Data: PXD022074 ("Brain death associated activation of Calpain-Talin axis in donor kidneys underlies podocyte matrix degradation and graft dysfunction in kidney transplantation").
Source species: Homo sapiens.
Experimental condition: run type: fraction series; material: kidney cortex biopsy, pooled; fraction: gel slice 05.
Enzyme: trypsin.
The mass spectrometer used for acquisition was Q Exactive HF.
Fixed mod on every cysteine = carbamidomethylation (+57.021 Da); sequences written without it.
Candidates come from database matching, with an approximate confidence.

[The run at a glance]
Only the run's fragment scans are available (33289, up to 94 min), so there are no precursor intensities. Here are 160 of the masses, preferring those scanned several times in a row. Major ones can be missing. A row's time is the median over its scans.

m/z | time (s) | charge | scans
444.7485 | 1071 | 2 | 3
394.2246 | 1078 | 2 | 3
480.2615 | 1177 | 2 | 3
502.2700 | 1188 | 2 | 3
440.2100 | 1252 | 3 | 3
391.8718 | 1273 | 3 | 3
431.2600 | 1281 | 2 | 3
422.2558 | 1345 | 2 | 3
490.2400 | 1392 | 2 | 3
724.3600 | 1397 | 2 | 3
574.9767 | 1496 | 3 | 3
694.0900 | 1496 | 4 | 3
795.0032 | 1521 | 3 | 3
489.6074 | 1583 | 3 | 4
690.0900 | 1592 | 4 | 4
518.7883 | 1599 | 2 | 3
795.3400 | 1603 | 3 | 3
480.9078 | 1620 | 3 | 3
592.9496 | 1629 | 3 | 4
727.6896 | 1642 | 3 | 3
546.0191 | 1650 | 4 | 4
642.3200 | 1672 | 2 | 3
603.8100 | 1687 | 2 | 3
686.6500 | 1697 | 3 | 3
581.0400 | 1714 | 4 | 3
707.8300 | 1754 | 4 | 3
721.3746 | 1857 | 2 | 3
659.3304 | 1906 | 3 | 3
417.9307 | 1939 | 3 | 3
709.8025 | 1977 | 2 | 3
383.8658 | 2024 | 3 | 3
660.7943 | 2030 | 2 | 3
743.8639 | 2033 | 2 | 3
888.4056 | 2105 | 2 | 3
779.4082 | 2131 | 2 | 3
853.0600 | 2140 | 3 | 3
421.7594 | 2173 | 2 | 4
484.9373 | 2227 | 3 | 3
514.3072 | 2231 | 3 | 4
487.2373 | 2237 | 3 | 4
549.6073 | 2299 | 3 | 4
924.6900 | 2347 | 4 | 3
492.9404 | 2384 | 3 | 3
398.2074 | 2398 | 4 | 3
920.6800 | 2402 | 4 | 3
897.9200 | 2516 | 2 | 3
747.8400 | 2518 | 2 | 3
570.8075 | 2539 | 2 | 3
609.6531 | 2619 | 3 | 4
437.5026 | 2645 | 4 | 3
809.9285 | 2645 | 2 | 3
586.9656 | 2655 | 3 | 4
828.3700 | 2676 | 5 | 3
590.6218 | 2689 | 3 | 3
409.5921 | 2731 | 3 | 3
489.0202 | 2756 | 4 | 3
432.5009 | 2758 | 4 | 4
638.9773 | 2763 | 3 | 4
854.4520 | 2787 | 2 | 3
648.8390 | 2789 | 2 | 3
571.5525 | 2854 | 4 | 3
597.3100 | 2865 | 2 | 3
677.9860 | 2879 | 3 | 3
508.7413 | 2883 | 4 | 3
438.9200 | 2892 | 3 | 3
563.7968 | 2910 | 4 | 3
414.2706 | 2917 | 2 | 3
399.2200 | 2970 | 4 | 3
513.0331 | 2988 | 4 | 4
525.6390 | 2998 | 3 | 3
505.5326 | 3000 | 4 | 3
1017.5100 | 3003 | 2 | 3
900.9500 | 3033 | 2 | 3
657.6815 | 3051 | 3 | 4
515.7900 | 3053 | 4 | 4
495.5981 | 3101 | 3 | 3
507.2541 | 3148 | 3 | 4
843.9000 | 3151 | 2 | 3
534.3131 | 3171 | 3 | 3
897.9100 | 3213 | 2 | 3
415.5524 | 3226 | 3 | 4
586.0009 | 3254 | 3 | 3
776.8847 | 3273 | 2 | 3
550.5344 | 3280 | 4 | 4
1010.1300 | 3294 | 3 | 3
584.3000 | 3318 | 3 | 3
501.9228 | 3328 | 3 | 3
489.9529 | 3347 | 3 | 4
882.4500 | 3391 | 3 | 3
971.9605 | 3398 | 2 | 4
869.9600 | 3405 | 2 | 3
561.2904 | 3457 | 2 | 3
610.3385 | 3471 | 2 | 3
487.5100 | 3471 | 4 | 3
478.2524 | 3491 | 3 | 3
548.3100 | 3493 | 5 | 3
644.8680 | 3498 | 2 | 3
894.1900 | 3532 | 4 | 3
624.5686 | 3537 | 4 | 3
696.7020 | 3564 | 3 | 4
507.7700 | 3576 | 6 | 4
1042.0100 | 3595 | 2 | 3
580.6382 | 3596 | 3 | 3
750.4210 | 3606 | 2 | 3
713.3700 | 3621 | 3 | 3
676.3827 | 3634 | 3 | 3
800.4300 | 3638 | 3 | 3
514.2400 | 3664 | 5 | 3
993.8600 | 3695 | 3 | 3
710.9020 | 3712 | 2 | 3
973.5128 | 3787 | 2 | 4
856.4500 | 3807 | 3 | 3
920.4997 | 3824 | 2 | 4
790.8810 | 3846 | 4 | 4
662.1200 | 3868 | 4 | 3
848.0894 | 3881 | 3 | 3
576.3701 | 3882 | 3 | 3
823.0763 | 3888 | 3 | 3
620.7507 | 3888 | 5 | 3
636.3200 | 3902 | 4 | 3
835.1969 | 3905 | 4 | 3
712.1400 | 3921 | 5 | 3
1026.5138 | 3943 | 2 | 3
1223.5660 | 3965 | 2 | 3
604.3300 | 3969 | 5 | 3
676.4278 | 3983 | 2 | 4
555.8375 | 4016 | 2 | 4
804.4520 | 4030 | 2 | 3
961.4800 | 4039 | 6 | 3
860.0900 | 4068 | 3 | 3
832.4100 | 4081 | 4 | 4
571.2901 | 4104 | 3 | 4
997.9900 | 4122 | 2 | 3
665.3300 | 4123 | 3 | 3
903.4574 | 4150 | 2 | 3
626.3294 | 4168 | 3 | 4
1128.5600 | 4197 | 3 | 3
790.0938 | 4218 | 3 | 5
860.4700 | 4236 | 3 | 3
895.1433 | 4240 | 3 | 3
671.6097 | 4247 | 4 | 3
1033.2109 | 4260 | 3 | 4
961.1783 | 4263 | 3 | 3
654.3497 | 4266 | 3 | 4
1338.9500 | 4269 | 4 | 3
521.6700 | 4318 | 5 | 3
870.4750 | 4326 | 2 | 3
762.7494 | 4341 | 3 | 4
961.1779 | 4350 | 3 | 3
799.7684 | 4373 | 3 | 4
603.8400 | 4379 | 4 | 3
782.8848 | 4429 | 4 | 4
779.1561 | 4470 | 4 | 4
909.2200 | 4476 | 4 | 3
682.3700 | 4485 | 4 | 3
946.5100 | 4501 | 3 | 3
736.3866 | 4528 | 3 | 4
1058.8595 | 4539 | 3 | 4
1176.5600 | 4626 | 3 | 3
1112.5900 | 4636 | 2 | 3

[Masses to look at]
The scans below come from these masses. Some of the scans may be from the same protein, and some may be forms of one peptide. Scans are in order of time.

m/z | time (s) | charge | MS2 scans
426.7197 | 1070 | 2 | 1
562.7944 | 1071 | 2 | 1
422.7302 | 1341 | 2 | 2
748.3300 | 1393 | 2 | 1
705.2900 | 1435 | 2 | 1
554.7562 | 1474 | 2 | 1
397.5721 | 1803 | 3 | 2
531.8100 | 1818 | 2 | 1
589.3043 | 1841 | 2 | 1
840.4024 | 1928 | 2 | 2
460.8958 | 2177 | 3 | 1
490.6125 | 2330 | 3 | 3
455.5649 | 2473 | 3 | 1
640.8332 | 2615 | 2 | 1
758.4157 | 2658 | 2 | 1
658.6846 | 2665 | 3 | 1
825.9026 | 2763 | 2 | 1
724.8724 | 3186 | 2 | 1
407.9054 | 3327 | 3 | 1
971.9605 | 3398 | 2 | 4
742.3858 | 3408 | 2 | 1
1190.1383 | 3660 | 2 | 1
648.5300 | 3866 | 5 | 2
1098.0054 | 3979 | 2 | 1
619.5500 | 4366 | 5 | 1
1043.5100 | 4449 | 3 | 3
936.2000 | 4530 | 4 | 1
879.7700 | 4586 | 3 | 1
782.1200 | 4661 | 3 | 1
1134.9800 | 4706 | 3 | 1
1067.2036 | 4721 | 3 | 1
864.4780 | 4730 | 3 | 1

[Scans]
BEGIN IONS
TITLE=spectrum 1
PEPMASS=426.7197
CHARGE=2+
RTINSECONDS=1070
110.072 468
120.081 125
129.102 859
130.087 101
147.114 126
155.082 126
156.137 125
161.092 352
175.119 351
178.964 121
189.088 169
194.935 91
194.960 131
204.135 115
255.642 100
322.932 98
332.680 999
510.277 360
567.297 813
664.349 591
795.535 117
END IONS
Assigned peaks: {"y1": 175.119, "y4": 510.277, "y4^2": 255.642, "y5": 567.297, "y6": 664.349, "y6^2": 332.680, "b2": 189.088, "a2": 161.092, "internal-PG": 155.082, "imm. H": 110.072}
Putative peptide: TSPGPTHR
How sure: very strong

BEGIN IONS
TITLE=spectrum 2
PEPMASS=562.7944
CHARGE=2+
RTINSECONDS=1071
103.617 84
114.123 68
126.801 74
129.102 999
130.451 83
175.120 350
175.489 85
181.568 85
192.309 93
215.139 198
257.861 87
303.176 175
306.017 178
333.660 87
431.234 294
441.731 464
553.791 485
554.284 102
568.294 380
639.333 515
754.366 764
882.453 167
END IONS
Assigned peaks: {"y1": 175.120, "y2": 303.176, "y3": 431.234, "y4": 568.294, "y5": 639.333, "y6": 754.366, "y7": 882.453, "y7^2": 441.731, "a2": 215.139, "parent-H2O^2": 553.791, "parent-NH3^2": 554.284}
Putative peptide: ELKDAHQQR
How sure: very strong

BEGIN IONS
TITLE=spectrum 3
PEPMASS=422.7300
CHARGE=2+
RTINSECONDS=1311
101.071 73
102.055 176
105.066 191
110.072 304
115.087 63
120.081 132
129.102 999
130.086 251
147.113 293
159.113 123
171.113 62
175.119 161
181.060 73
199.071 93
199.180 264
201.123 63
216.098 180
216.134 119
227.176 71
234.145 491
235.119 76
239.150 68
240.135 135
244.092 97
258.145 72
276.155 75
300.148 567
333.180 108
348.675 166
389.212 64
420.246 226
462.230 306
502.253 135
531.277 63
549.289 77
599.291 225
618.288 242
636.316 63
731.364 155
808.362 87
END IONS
Assigned peaks: {"y1": 147.113, "y3": 389.212, "y5": 618.288, "y6": 731.364, "b2": 227.176, "y1-H2O": 129.102, "y1-NH3": 130.086, "a2": 199.180, "imm. Q": 101.071}
Putative peptide: ILNDQNK
How sure: strong

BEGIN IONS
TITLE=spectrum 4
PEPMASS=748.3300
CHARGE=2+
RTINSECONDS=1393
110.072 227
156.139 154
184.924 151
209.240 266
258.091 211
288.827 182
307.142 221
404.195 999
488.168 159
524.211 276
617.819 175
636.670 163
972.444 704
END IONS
Assigned peaks: {"y2": 307.142, "y3": 404.195, "y8": 972.444, "b5": 524.211, "internal-PC": 258.091, "imm. H": 110.072}
Putative peptide: EAEGHPDVEQPCK
How sure: strong

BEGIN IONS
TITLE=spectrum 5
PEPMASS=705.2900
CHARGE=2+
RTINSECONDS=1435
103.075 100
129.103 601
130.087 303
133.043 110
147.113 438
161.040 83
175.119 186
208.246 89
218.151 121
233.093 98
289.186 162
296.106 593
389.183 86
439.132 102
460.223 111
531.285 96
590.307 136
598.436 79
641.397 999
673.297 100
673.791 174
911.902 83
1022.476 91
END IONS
Assigned peaks: {"y1": 147.113, "y2": 218.151, "y3": 289.186, "b3": 439.132, "y1-H2O": 129.103, "y1-NH3": 130.087, "y9-CH4SO": 1022.476, "a1": 133.043, "a2": 296.106}
Putative peptide: CYDEKM[Oxidation]YDAAK
How sure: strong

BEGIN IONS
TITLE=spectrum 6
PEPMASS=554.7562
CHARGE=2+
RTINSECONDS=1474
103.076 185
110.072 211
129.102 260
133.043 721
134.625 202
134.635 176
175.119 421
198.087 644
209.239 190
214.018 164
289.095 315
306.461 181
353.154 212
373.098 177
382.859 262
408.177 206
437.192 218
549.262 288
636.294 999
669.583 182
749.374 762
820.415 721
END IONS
Assigned peaks: {"y1": 175.119, "y5": 549.262, "y6": 636.294, "y7": 749.374, "y8": 820.415, "b3": 289.095, "imm. C(cam)": 133.043}
Putative peptide: AGCALSAESSR
How sure: very strong

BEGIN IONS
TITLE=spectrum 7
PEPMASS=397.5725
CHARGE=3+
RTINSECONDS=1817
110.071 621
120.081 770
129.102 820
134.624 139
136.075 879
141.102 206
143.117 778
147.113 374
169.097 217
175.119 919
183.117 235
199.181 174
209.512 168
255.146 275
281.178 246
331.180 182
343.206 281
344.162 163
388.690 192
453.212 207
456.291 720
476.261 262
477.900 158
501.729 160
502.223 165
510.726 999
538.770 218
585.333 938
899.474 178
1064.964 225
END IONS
Assigned peaks: {"y1": 175.119, "y3": 343.206, "y4": 456.291, "y5": 585.333, "b3^2": 183.117, "y2-NH3": 255.146, "b4-NH3": 476.261, "imm. H": 110.071}
Putative peptide: KVHQIELAPR
How sure: very strong

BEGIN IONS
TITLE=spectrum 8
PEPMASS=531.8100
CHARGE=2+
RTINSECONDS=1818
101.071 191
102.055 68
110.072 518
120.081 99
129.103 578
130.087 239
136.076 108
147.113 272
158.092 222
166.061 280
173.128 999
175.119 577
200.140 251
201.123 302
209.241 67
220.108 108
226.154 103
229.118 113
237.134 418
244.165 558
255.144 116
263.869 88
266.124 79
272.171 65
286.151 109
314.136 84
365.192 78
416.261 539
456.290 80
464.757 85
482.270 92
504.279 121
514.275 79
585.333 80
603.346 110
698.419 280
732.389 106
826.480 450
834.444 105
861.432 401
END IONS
Compared with scan 7, this peptide measures about 128.09 Da lighter. Recurring here: scan 7's y1, y4 and y5.
Assigned peaks: {"y1": 175.119, "y2": 272.171, "y4": 456.290, "y5": 585.333, "y6": 698.419, "y7": 826.480, "y8^2": 482.270, "b2": 237.134, "b3": 365.192, "y1-NH3": 158.092, "y2-NH3": 255.144, "imm. Q": 101.071, "imm. E": 102.055, "imm. H": 110.072}
Putative peptide: VHQIELAPR
How sure: strong

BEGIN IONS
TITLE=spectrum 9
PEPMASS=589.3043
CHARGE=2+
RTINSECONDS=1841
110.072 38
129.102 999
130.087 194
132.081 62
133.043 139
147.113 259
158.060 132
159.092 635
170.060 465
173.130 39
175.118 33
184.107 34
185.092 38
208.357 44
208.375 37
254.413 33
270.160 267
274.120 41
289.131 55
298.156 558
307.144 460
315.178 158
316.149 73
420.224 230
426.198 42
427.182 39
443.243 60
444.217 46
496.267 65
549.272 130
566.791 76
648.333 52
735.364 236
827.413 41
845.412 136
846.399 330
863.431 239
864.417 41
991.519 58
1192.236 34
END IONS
Assigned peaks: {"y1": 147.113, "y2": 307.144, "y3": 420.224, "y4": 549.272, "y5": 648.333, "y6": 735.364, "y7": 863.431, "y8": 991.519, "y8^2": 496.267, "b2": 315.178, "b3": 443.243, "y1-H2O": 129.102, "y1-NH3": 130.087, "y2-H2O": 289.131, "y7-H2O": 845.412, "y7-NH3": 846.399, "b2-NH3": 298.156, "internal-LC": 274.120, "internal-SVE": 316.149, "imm. C(cam)": 133.043, "imm. W": 159.092}
Putative peptide: WKQSVELCK
How sure: very strong

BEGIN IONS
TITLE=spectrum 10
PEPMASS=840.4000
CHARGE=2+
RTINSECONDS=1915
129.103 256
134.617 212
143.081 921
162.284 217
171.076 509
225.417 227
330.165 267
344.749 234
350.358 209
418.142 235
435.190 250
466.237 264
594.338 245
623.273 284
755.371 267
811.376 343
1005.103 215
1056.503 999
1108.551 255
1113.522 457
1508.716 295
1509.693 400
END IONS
Assigned peaks: no assignments
Putative peptide: no peptide assigned

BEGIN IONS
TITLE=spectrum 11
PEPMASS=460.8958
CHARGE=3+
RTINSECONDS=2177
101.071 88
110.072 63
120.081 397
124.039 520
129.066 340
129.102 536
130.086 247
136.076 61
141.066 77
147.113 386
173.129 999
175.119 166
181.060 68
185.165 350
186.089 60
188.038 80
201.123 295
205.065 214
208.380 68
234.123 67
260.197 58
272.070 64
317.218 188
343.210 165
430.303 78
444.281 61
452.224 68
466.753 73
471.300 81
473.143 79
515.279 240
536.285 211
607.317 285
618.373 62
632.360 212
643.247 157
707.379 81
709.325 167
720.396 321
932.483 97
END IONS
Assigned peaks: {"y1": 175.119, "y3": 343.210, "y4": 471.300, "y5": 618.373, "y8^2": 466.753, "y9^2": 515.279, "b2": 205.065, "b2-CH4SO": 141.066, "imm. Q": 101.071, "imm. F": 120.081}
Putative peptide: GM[Oxidation]FPGEQFKPAR
How sure: very strong

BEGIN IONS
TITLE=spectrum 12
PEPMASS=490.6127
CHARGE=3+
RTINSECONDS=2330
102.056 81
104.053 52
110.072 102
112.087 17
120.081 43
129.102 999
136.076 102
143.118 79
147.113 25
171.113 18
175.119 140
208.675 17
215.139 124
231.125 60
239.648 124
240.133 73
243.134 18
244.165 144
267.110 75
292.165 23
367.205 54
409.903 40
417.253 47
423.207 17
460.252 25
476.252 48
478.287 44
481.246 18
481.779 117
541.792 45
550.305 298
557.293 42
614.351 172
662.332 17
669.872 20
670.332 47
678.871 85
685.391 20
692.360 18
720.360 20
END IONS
Assigned peaks: {"y1": 175.119, "y3": 478.287, "y3^2": 239.648, "y6^2": 417.253, "y7^2": 481.779, "y8^2": 550.305, "y8^3": 367.205, "y9^2": 614.351, "y9^3": 409.903, "y10^2": 678.871, "b2": 243.134, "y8-NH3^2": 541.792, "y10-H2O^2": 669.872, "a2": 215.139, "internal-HE": 267.110, "imm. E": 102.056, "imm. H": 110.072, "imm. R-NH3": 112.087, "imm. F": 120.081}
Putative peptide: LEKHELIEFRR
How sure: very strong

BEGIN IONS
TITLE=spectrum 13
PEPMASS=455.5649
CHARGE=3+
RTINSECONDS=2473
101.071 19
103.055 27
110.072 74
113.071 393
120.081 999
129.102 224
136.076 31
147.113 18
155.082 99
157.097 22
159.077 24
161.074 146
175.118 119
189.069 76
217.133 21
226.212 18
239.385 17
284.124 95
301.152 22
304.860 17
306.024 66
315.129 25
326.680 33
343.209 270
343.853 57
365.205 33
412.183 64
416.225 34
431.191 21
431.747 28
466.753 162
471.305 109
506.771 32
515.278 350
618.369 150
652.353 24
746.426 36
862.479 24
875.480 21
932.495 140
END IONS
Against scan 11, this peptide measures about 15.99 Da lighter. Recurring here: that scan's y1, y3, y4, y5, y8^2 and y9^2. Shifted by that mass: that scan's b2 to 189.069.
Assigned peaks: {"y1": 175.118, "y3": 343.209, "y4": 471.305, "y5": 618.369, "y6": 746.426, "y7": 875.480, "y8": 932.495, "y8^2": 466.753, "y9^2": 515.278, "y9^3": 343.853, "b2": 189.069, "y6-NH3^2": 365.205, "y9-NH3^2": 506.771, "a2": 161.074, "internal-PG": 155.082, "internal-PGE": 284.124, "internal-GEQ": 315.129, "internal-PGEQ": 412.183, "internal-FPGE": 431.191, "imm. Q": 101.071, "imm. F": 120.081}
Putative peptide: GMFPGEQFKPAR
How sure: very strong

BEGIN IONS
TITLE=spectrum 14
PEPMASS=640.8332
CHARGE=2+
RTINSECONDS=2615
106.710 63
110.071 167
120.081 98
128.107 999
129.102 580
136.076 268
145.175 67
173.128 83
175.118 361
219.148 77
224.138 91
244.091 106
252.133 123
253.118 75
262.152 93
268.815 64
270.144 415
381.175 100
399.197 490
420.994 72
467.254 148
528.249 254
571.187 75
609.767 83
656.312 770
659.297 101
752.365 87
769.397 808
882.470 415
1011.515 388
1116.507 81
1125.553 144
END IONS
Assigned peaks: no assignments
Putative peptide: no peptide assigned

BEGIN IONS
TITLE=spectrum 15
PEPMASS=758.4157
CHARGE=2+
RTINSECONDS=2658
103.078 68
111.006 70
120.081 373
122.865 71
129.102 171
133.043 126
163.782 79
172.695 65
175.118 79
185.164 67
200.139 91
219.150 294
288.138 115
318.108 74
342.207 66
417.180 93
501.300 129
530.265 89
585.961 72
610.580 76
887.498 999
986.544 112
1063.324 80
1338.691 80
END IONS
Assigned peaks: {"y8": 887.498, "b3": 288.138, "b4": 417.180, "b5": 530.265, "y1-H2O": 129.102}
Putative peptide: GMVELVPASDTLRK
How sure: strong

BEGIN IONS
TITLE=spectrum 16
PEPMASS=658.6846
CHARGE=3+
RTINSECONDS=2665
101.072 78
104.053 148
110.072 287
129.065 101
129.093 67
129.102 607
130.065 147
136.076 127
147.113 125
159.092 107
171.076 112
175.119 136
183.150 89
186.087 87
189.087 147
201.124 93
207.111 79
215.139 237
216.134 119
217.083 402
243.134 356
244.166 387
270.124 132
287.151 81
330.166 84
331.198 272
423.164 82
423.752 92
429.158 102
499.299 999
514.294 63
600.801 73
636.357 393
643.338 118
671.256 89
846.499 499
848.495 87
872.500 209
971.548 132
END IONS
Assigned peaks: {"y1": 147.113, "y2": 244.166, "y3": 331.198, "y9": 971.548, "b2": 217.083, "b3": 330.166, "y1-H2O": 129.102, "a2": 189.087, "imm. Q": 101.072}
Putative peptide: TDLEITDSKVSNLQVSPK
How sure: strong

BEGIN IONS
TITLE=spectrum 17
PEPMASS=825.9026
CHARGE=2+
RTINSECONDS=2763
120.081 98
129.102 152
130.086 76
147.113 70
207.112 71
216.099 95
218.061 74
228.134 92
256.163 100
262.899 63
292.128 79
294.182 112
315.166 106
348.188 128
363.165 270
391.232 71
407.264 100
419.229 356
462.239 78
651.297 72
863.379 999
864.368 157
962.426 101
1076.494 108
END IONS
Assigned peaks: {"y1": 147.113, "y3": 348.188, "y6": 651.297, "y8": 863.379, "y9": 962.426, "y10": 1076.494, "b3": 292.128, "b4": 363.165, "b5": 462.239, "y1-H2O": 129.102, "y1-NH3": 130.086, "a2": 207.112, "internal-SGA": 216.099, "internal-LN": 228.134, "internal-SGAV": 315.166, "imm. F": 120.081}
Putative peptide: FSGAVLNVPDTSDNSK
How sure: very strong

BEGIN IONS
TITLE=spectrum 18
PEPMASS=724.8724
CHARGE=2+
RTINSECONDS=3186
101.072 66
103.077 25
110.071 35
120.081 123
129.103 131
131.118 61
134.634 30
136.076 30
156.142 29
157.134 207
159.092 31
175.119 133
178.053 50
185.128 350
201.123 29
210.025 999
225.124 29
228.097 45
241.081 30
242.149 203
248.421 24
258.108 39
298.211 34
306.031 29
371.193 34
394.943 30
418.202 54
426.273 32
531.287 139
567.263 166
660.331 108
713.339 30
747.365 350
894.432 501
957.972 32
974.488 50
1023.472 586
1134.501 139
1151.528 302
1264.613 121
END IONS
Assigned peaks: {"y1": 175.119, "y3": 418.202, "y4": 531.287, "y5": 660.331, "y6": 747.365, "y7": 894.432, "y8": 1023.472, "y9": 1151.528, "y10": 1264.613, "b2": 185.128, "b3": 298.211, "b4": 426.273, "y9-NH3": 1134.501, "y9-H2O^2": 567.263, "a2": 157.134, "internal-LQ": 242.149, "internal-QE": 258.108, "internal-LQE": 371.193, "imm. Q": 101.072, "imm. F": 120.081}
Putative peptide: LALQEFSELNER
How sure: very strong

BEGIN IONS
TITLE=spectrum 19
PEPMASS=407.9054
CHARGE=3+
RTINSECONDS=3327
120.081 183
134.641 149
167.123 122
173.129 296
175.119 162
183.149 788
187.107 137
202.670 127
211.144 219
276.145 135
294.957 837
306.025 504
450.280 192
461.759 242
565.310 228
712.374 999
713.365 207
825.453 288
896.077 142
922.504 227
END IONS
Assigned peaks: {"y1": 175.119, "y3": 450.280, "y4": 565.310, "y5": 712.374, "y6": 825.453, "y7": 922.504, "y7^2": 461.759, "b2": 187.107, "internal-LP-CO": 183.149, "internal-LP": 211.144, "imm. F": 120.081}
Putative peptide: VSLPLFDFKR
How sure: very strong

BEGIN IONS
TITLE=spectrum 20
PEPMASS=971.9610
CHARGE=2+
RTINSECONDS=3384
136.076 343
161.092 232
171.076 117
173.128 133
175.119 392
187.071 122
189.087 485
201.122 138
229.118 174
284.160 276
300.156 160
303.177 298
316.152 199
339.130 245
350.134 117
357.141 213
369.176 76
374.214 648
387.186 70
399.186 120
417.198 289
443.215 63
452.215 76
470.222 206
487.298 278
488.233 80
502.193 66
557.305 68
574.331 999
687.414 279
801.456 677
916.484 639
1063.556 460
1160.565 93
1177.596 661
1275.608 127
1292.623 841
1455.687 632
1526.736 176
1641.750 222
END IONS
Assigned peaks: {"y1": 175.119, "y2": 303.177, "y3": 374.214, "y4": 487.298, "y5": 574.331, "y6": 687.414, "y7": 801.456, "y8": 916.484, "y9": 1063.556, "y10": 1177.596, "y11": 1292.623, "y12": 1455.687, "y13": 1526.736, "y14": 1641.750, "b2": 189.087, "b4": 417.198, "b5": 488.233, "y5-NH3": 557.305, "y10-NH3": 1160.565, "b2-H2O": 171.076, "b3-H2O": 284.160, "b4-H2O": 399.186, "b5-H2O": 470.222, "a2": 161.092, "internal-SI-CO": 173.128, "internal-DA": 187.071, "internal-SI": 201.122, "internal-ID": 229.118, "internal-IDA": 300.156, "internal-SID": 316.152, "internal-DAY": 350.134, "internal-SIDA": 387.186, "imm. Y": 136.076}
Putative peptide: TSIDAYDNFDNISLAQR
How sure: very strong

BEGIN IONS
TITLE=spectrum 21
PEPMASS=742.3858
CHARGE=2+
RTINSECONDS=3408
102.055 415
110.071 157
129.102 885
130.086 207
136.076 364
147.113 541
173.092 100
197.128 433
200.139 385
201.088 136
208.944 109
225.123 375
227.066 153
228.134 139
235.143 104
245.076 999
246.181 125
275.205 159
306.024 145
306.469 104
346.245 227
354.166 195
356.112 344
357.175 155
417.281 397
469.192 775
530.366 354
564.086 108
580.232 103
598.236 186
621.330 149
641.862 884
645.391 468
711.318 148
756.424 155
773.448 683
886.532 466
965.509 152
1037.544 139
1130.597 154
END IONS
Assigned peaks: {"y1": 147.113, "y2": 275.205, "y3": 346.245, "y4": 417.281, "y5": 530.366, "y6": 645.391, "y7": 773.448, "y8": 886.532, "y10": 1130.597, "b2": 225.123, "b3": 354.166, "b4": 469.192, "b5": 598.236, "b6": 711.318, "y1-H2O": 129.102, "y1-NH3": 130.086, "y7-NH3": 756.424, "a2": 197.128, "internal-AK": 200.139, "internal-ED-H2O": 227.066, "internal-ED": 245.076, "internal-LQD": 357.175, "imm. E": 102.055}
Putative peptide: [Gln->pyro-Glu]-QLEDELQDLAAKK
How sure: very strong

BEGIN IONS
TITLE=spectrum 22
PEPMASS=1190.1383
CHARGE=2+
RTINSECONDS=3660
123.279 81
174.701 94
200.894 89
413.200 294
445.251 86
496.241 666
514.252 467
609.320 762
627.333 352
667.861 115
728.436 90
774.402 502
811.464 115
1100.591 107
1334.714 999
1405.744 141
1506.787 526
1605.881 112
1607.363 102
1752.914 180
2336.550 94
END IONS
Assigned peaks: {"y4": 445.251, "y7": 728.436, "y11": 1100.591, "y13": 1334.714, "y13^2": 667.861, "y14": 1405.744, "y15": 1506.787, "y16": 1605.881, "y17": 1752.914, "b4": 413.200, "b5": 514.252, "b6": 627.333, "b7": 774.402, "b5-H2O": 496.241, "b6-H2O": 609.320}
Putative peptide: [Delta:H(2)C(2)]-ISGETIFVTAPHEATAGIIGVNR
How sure: weak

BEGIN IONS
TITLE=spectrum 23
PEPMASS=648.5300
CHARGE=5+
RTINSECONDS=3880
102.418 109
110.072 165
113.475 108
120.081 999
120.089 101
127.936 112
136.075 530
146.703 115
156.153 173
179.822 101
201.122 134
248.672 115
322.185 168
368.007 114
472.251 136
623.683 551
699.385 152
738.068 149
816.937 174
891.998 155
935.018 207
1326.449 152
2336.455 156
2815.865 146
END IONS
Assigned peaks: {"y2": 322.185, "y7^2": 472.251, "y15^2": 935.018, "y15^3": 623.683, "y17^3": 699.385, "internal-SI": 201.122, "imm. H": 110.072, "imm. F": 120.081, "imm. Y": 136.075}
Putative peptide: TSIDAYDNFDNISLAQRLEKHELIEFR via the M+1 peak
How sure: weak
Could also be: TSIDAYDN[Deamidated]FDNISLAQRLEKHELIEFR (very weak); TSIDAYDNFDN[Deamidated]ISLAQRLEKHELIEFR (very weak)
Either deamidation, or the instrument picked a heavier isotope.

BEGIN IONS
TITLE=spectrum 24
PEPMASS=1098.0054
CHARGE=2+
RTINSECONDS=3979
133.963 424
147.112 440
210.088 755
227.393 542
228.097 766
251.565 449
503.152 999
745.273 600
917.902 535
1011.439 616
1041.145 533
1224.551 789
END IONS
Assigned peaks: {"y1": 147.112, "y8": 1011.439, "y10": 1224.551, "b2": 228.097, "b4": 503.152, "b6": 745.273, "b2-H2O": 210.088}
Putative peptide: [Acetyl]-GQCDLELINVCNENSLFK
How sure: very weak

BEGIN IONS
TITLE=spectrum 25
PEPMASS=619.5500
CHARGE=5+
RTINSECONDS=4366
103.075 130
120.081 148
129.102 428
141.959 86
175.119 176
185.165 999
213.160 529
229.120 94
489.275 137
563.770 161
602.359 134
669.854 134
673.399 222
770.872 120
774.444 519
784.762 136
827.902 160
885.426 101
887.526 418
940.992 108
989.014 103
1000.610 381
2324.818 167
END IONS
Assigned peaks: {"y1": 175.119, "y4": 489.275, "y5": 602.359, "y6": 673.399, "y7": 774.444, "y8": 887.526, "y9": 1000.610, "b2": 213.160, "a2": 185.165, "imm. F": 120.081}
Putative peptide: IVLDNSVFSEHRNLQNLLILTAIKADR via the M+1 peak
How sure: weak
Could also be: IVLDNSVFSEHRNLQN[Deamidated]LLILTAIKADR (very weak); IVLDNSVFSEHRN[Deamidated]LQNLLILTAIKADR (very weak); IVLDN[Deamidated]SVFSEHRNLQNLLILTAIKADR (very weak)
Either deamidation, or the instrument picked a heavier isotope.

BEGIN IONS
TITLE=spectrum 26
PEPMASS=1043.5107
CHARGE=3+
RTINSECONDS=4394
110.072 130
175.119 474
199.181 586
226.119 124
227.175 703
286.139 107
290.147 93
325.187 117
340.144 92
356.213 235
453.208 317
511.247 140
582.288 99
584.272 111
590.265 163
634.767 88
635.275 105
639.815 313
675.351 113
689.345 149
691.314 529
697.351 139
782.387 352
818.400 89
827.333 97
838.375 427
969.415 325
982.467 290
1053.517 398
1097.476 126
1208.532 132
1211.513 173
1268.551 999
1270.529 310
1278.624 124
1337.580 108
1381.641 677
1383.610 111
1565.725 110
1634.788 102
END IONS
Assigned peaks: {"y1": 175.119, "y2": 290.147, "y3": 453.208, "y4": 590.265, "y5": 691.314, "y6": 838.375, "y7": 969.415, "y8": 1097.476, "y9": 1211.513, "y10": 1268.551, "y10^2": 634.767, "y11": 1381.641, "y13": 1565.725, "b2": 227.175, "b3": 356.213, "b8": 982.467, "b9": 1053.517, "b11": 1278.624, "b11^2": 639.815, "b12^2": 689.345, "b14^2": 782.387, "b15": 1634.788, "b5-NH3": 584.272, "b6-NH3": 697.351, "a2": 199.181, "internal-PQ": 226.119, "internal-VAD": 286.139, "internal-PQV": 325.187, "internal-MHA": 340.144, "internal-PQVAD": 511.247, "internal-PQVADA": 582.288, "imm. H": 110.072}
Putative peptide: LLEMNLMHAPQVADAILGNQMFTHYDR
How sure: very strong

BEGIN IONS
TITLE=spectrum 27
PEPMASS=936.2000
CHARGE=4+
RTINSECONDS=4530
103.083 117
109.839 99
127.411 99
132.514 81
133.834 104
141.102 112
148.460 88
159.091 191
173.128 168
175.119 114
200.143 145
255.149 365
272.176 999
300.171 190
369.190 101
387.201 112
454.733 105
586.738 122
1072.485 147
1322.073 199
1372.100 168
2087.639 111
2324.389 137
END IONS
Assigned peaks: {"y1": 175.119, "y7^2": 454.733, "y22^2": 1322.073, "b2": 300.171, "b3": 387.201, "b3-H2O": 369.190, "a2": 272.176, "imm. W": 159.091}
Putative peptide: WISLNTVALVTDNAVYHWSMEGESQPVKM[Oxidation]FDR via the M+2 peak
How sure: very weak
Could also be: WISLN[Deamidated]TVALVTDNAVYHWSMEGESQPVKM[Oxidation]FDR via the M+1 peak (very weak); WISLNTVALVTDN[Deamidated]AVYHWSMEGESQPVKM[Oxidation]FDR via the M+1 peak (very weak)
Either deamidation, or the instrument picked a heavier isotope.

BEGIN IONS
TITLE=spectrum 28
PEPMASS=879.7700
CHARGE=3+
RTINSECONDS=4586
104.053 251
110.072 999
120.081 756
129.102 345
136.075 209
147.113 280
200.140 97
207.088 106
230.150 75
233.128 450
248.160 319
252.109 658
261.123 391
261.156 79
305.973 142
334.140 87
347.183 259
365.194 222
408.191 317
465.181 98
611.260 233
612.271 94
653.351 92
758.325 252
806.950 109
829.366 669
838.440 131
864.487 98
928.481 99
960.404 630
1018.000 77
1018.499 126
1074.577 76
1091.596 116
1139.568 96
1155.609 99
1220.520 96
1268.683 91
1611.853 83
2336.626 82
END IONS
Assigned peaks: {"y1": 147.113, "y2": 248.160, "y5": 653.351, "y7": 928.481, "y9": 1155.609, "y10": 1268.683, "y13^2": 838.440, "b2": 252.109, "b3": 365.194, "b5": 611.260, "b6": 758.325, "b7": 829.366, "b8": 960.404, "b10": 1220.520, "y1-H2O": 129.102, "y2-H2O": 230.150, "y7-CH4SO": 864.487, "b3-H2O": 347.183, "internal-PY-CO": 233.128, "internal-PY": 261.123, "internal-DFA": 334.140, "internal-PYF": 408.191, "internal-MDFA": 465.181, "imm. M": 104.053, "imm. H": 110.072, "imm. F": 120.081, "imm. Y": 136.075}
Putative peptide: HNIMDFAMPYFIQVM[Oxidation]KEYLTK via the M+2 peak
How sure: very strong

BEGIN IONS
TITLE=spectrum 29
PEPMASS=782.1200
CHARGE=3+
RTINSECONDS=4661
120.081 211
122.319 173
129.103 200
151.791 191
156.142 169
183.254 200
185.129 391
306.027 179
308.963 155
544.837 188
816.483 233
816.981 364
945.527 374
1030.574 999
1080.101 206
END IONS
Assigned peaks: {"y14^2": 816.483, "y16^2": 945.527, "y18^2": 1030.574, "y19^2": 1080.101, "b2": 185.129, "y14^2 13C": 816.981}
Putative peptide: IAVGLEEGLYVIEVTRDVIVR via the M+1 peak
How sure: weak

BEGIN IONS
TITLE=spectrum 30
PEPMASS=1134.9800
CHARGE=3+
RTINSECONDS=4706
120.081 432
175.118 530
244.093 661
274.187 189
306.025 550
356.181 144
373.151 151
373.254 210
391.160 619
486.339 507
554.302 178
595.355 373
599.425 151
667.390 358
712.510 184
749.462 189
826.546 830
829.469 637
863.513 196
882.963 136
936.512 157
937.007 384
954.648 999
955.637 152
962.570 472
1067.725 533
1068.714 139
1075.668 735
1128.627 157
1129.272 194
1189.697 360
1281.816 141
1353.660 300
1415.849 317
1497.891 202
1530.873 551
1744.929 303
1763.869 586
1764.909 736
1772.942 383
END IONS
Assigned peaks: {"y1": 175.118, "y2": 274.187, "y3": 373.254, "y4": 486.339, "y5": 599.425, "y6": 712.510, "y7": 826.546, "y8": 954.648, "y9": 1067.725, "y11": 1281.816, "y13": 1497.891, "y13^2": 749.462, "y14^2": 829.469, "y15": 1772.942, "y16^2": 936.512, "b5": 554.302, "b6": 667.390, "b8": 863.513, "b9": 962.570, "b10": 1075.668, "b12": 1189.697, "b12^2": 595.355, "b14": 1415.849, "b15": 1530.873, "parent-H2O^3": 1128.627, "y16^2 13C": 937.007}
Putative peptide: VNPSRLPVVIGGLLDVDCSEDVIKNLILVVR via the M+1 peak
How sure: very strong

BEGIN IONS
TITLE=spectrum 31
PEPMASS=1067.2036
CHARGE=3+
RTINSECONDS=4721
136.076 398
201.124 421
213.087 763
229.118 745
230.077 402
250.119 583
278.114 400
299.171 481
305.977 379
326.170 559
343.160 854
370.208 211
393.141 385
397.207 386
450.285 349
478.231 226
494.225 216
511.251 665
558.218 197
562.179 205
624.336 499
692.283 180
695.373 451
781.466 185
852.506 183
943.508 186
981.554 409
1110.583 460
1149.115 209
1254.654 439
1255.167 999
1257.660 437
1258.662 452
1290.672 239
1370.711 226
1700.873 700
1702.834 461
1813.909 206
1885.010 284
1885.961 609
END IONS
Assigned peaks: {"y3": 450.285, "y6": 781.466, "y7": 852.506, "y8": 981.554, "y9": 1110.583, "y10": 1257.660, "y14": 1700.873, "y16": 1885.010, "y22^2": 1254.654, "b2": 229.118, "b3": 343.160, "b6": 692.283, "a2": 201.124, "internal-IAN": 299.171, "internal-PDI": 326.170, "internal-ANIA": 370.208, "internal-DNY": 393.141, "internal-APDI": 397.207, "internal-PDIAN": 511.251, "internal-PDIANI": 624.336, "imm. Y": 136.076, "y10 13C": 1258.662}
Putative peptide: LDNYDAPDIANIAISNELFEEAFAIFRK
How sure: strong

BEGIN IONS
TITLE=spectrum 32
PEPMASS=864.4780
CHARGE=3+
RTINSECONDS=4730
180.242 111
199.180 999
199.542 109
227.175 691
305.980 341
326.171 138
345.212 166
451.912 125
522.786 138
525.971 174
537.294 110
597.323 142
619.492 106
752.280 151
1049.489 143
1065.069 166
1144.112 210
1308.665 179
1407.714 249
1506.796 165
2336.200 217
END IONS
Assigned peaks: {"b2": 227.175, "b20^2": 1144.112, "a2": 199.180}
Putative peptide: LLLPLEYMAIFALCAKDPVKER via the M+1 peak
How sure: weak

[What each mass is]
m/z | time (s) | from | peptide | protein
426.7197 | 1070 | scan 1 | TSPGPTHR | KANK1
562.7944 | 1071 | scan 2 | ELKDAHQQR | CDC42BPB
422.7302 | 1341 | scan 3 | ILNDQNK | KTN1
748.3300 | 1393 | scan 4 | EAEGHPDVEQPCK | PAPPA
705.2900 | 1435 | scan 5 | CYDEKM[Oxidation]YDAAK | CLTC
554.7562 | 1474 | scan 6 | AGCALSAESSR | DOCK6
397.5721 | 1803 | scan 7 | KVHQIELAPR | CDC42BPB
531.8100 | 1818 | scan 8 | VHQIELAPR | CDC42BPB
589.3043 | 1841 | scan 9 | WKQSVELCK | CLTC
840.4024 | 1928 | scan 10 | unknown | -
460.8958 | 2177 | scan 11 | GM[Oxidation]FPGEQFKPAR | AGPAT3
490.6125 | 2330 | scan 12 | LEKHELIEFRR | CLTC
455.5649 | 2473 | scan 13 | GMFPGEQFKPAR | AGPAT3
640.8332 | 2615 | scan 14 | unknown | -
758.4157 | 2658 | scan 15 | GMVELVPASDTLRK | PIK3C2A
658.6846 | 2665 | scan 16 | TDLEITDSKVSNLQVSPK | PIK3C2A
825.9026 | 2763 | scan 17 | FSGAVLNVPDTSDNSK | CDC42BPB
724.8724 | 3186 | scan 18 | LALQEFSELNER | CDC42BPB
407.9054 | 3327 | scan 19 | VSLPLFDFKR | PIK3C2A
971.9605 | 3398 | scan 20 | TSIDAYDNFDNISLAQR | CLTC
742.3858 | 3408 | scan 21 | [Gln->pyro-Glu]-QLEDELQDLAAKK | CDC42BPB
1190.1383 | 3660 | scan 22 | [Delta:H(2)C(2)]-ISGETIFVTAPHEATAGIIGVNR (only a guess) | CLTC, if the peptide is right
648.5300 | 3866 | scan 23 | TSIDAYDNFDNISLAQRLEKHELIEFR via the M+1 peak (only a guess) | CLTC, if the peptide is right
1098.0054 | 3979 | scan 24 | [Acetyl]-GQCDLELINVCNENSLFK (only a guess) | CLTC, if the peptide is right
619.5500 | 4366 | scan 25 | IVLDNSVFSEHRNLQNLLILTAIKADR via the M+1 peak (uncertain) | CLTC (or a close relative)
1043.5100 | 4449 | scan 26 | LLEMNLMHAPQVADAILGNQMFTHYDR | CLTC
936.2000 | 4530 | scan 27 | WISLNTVALVTDNAVYHWSMEGESQPVKM[Oxidation]FDR via the M+2 peak (only a guess) | CLTC, if the peptide is right
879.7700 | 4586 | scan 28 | HNIMDFAMPYFIQVM[Oxidation]KEYLTK via the M+2 peak | CLTC
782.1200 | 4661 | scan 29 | IAVGLEEGLYVIEVTRDVIVR via the M+1 peak (uncertain) | CDC42BPB, if the peptide is right
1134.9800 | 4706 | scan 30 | VNPSRLPVVIGGLLDVDCSEDVIKNLILVVR via the M+1 peak | CLTC
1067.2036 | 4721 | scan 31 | LDNYDAPDIANIAISNELFEEAFAIFRK | CLTC
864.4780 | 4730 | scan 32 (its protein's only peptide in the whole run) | LLLPLEYMAIFALCAKDPVKER via the M+1 peak (only a guess) | PDS5A, if the peptide is right (rests on one peptide)

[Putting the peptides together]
- Scans 2, 7, 8, 17, 18 and 21: 6 peptides of Serine/threonine-protein kinase MRCK beta (CDC42BPB, Q9Y5S2). These scans cover residues 562-570, 572-583, 796-808, 1280-1289 and 1529-1544 of its 1711 residues. Scan 29 may belong here too.
- Scans 5, 9, 12, 20, 25, 26, 28, 30 and 31: 9 peptides of Clathrin heavy chain 1 (CLTC, Q00610). These scans cover residues 584-610, 807-837, 1011-1037, 1047-1074, 1205-1215, 1482-1509, 1521-1529 and 1589-1609 of its 1675 residues. 1 of the peptides could also come from a close relative. Scans 22, 23, 24 and 27 may belong here too.
- Scans 15, 16 and 19: 3 peptides of Phosphatidylinositol 4-phosphate 3-kinase C2 domain-containing subunit alpha (PIK3C2A, O00443). These scans cover residues 244-261, 791-800 and 1182-1195 of its 1686 residues.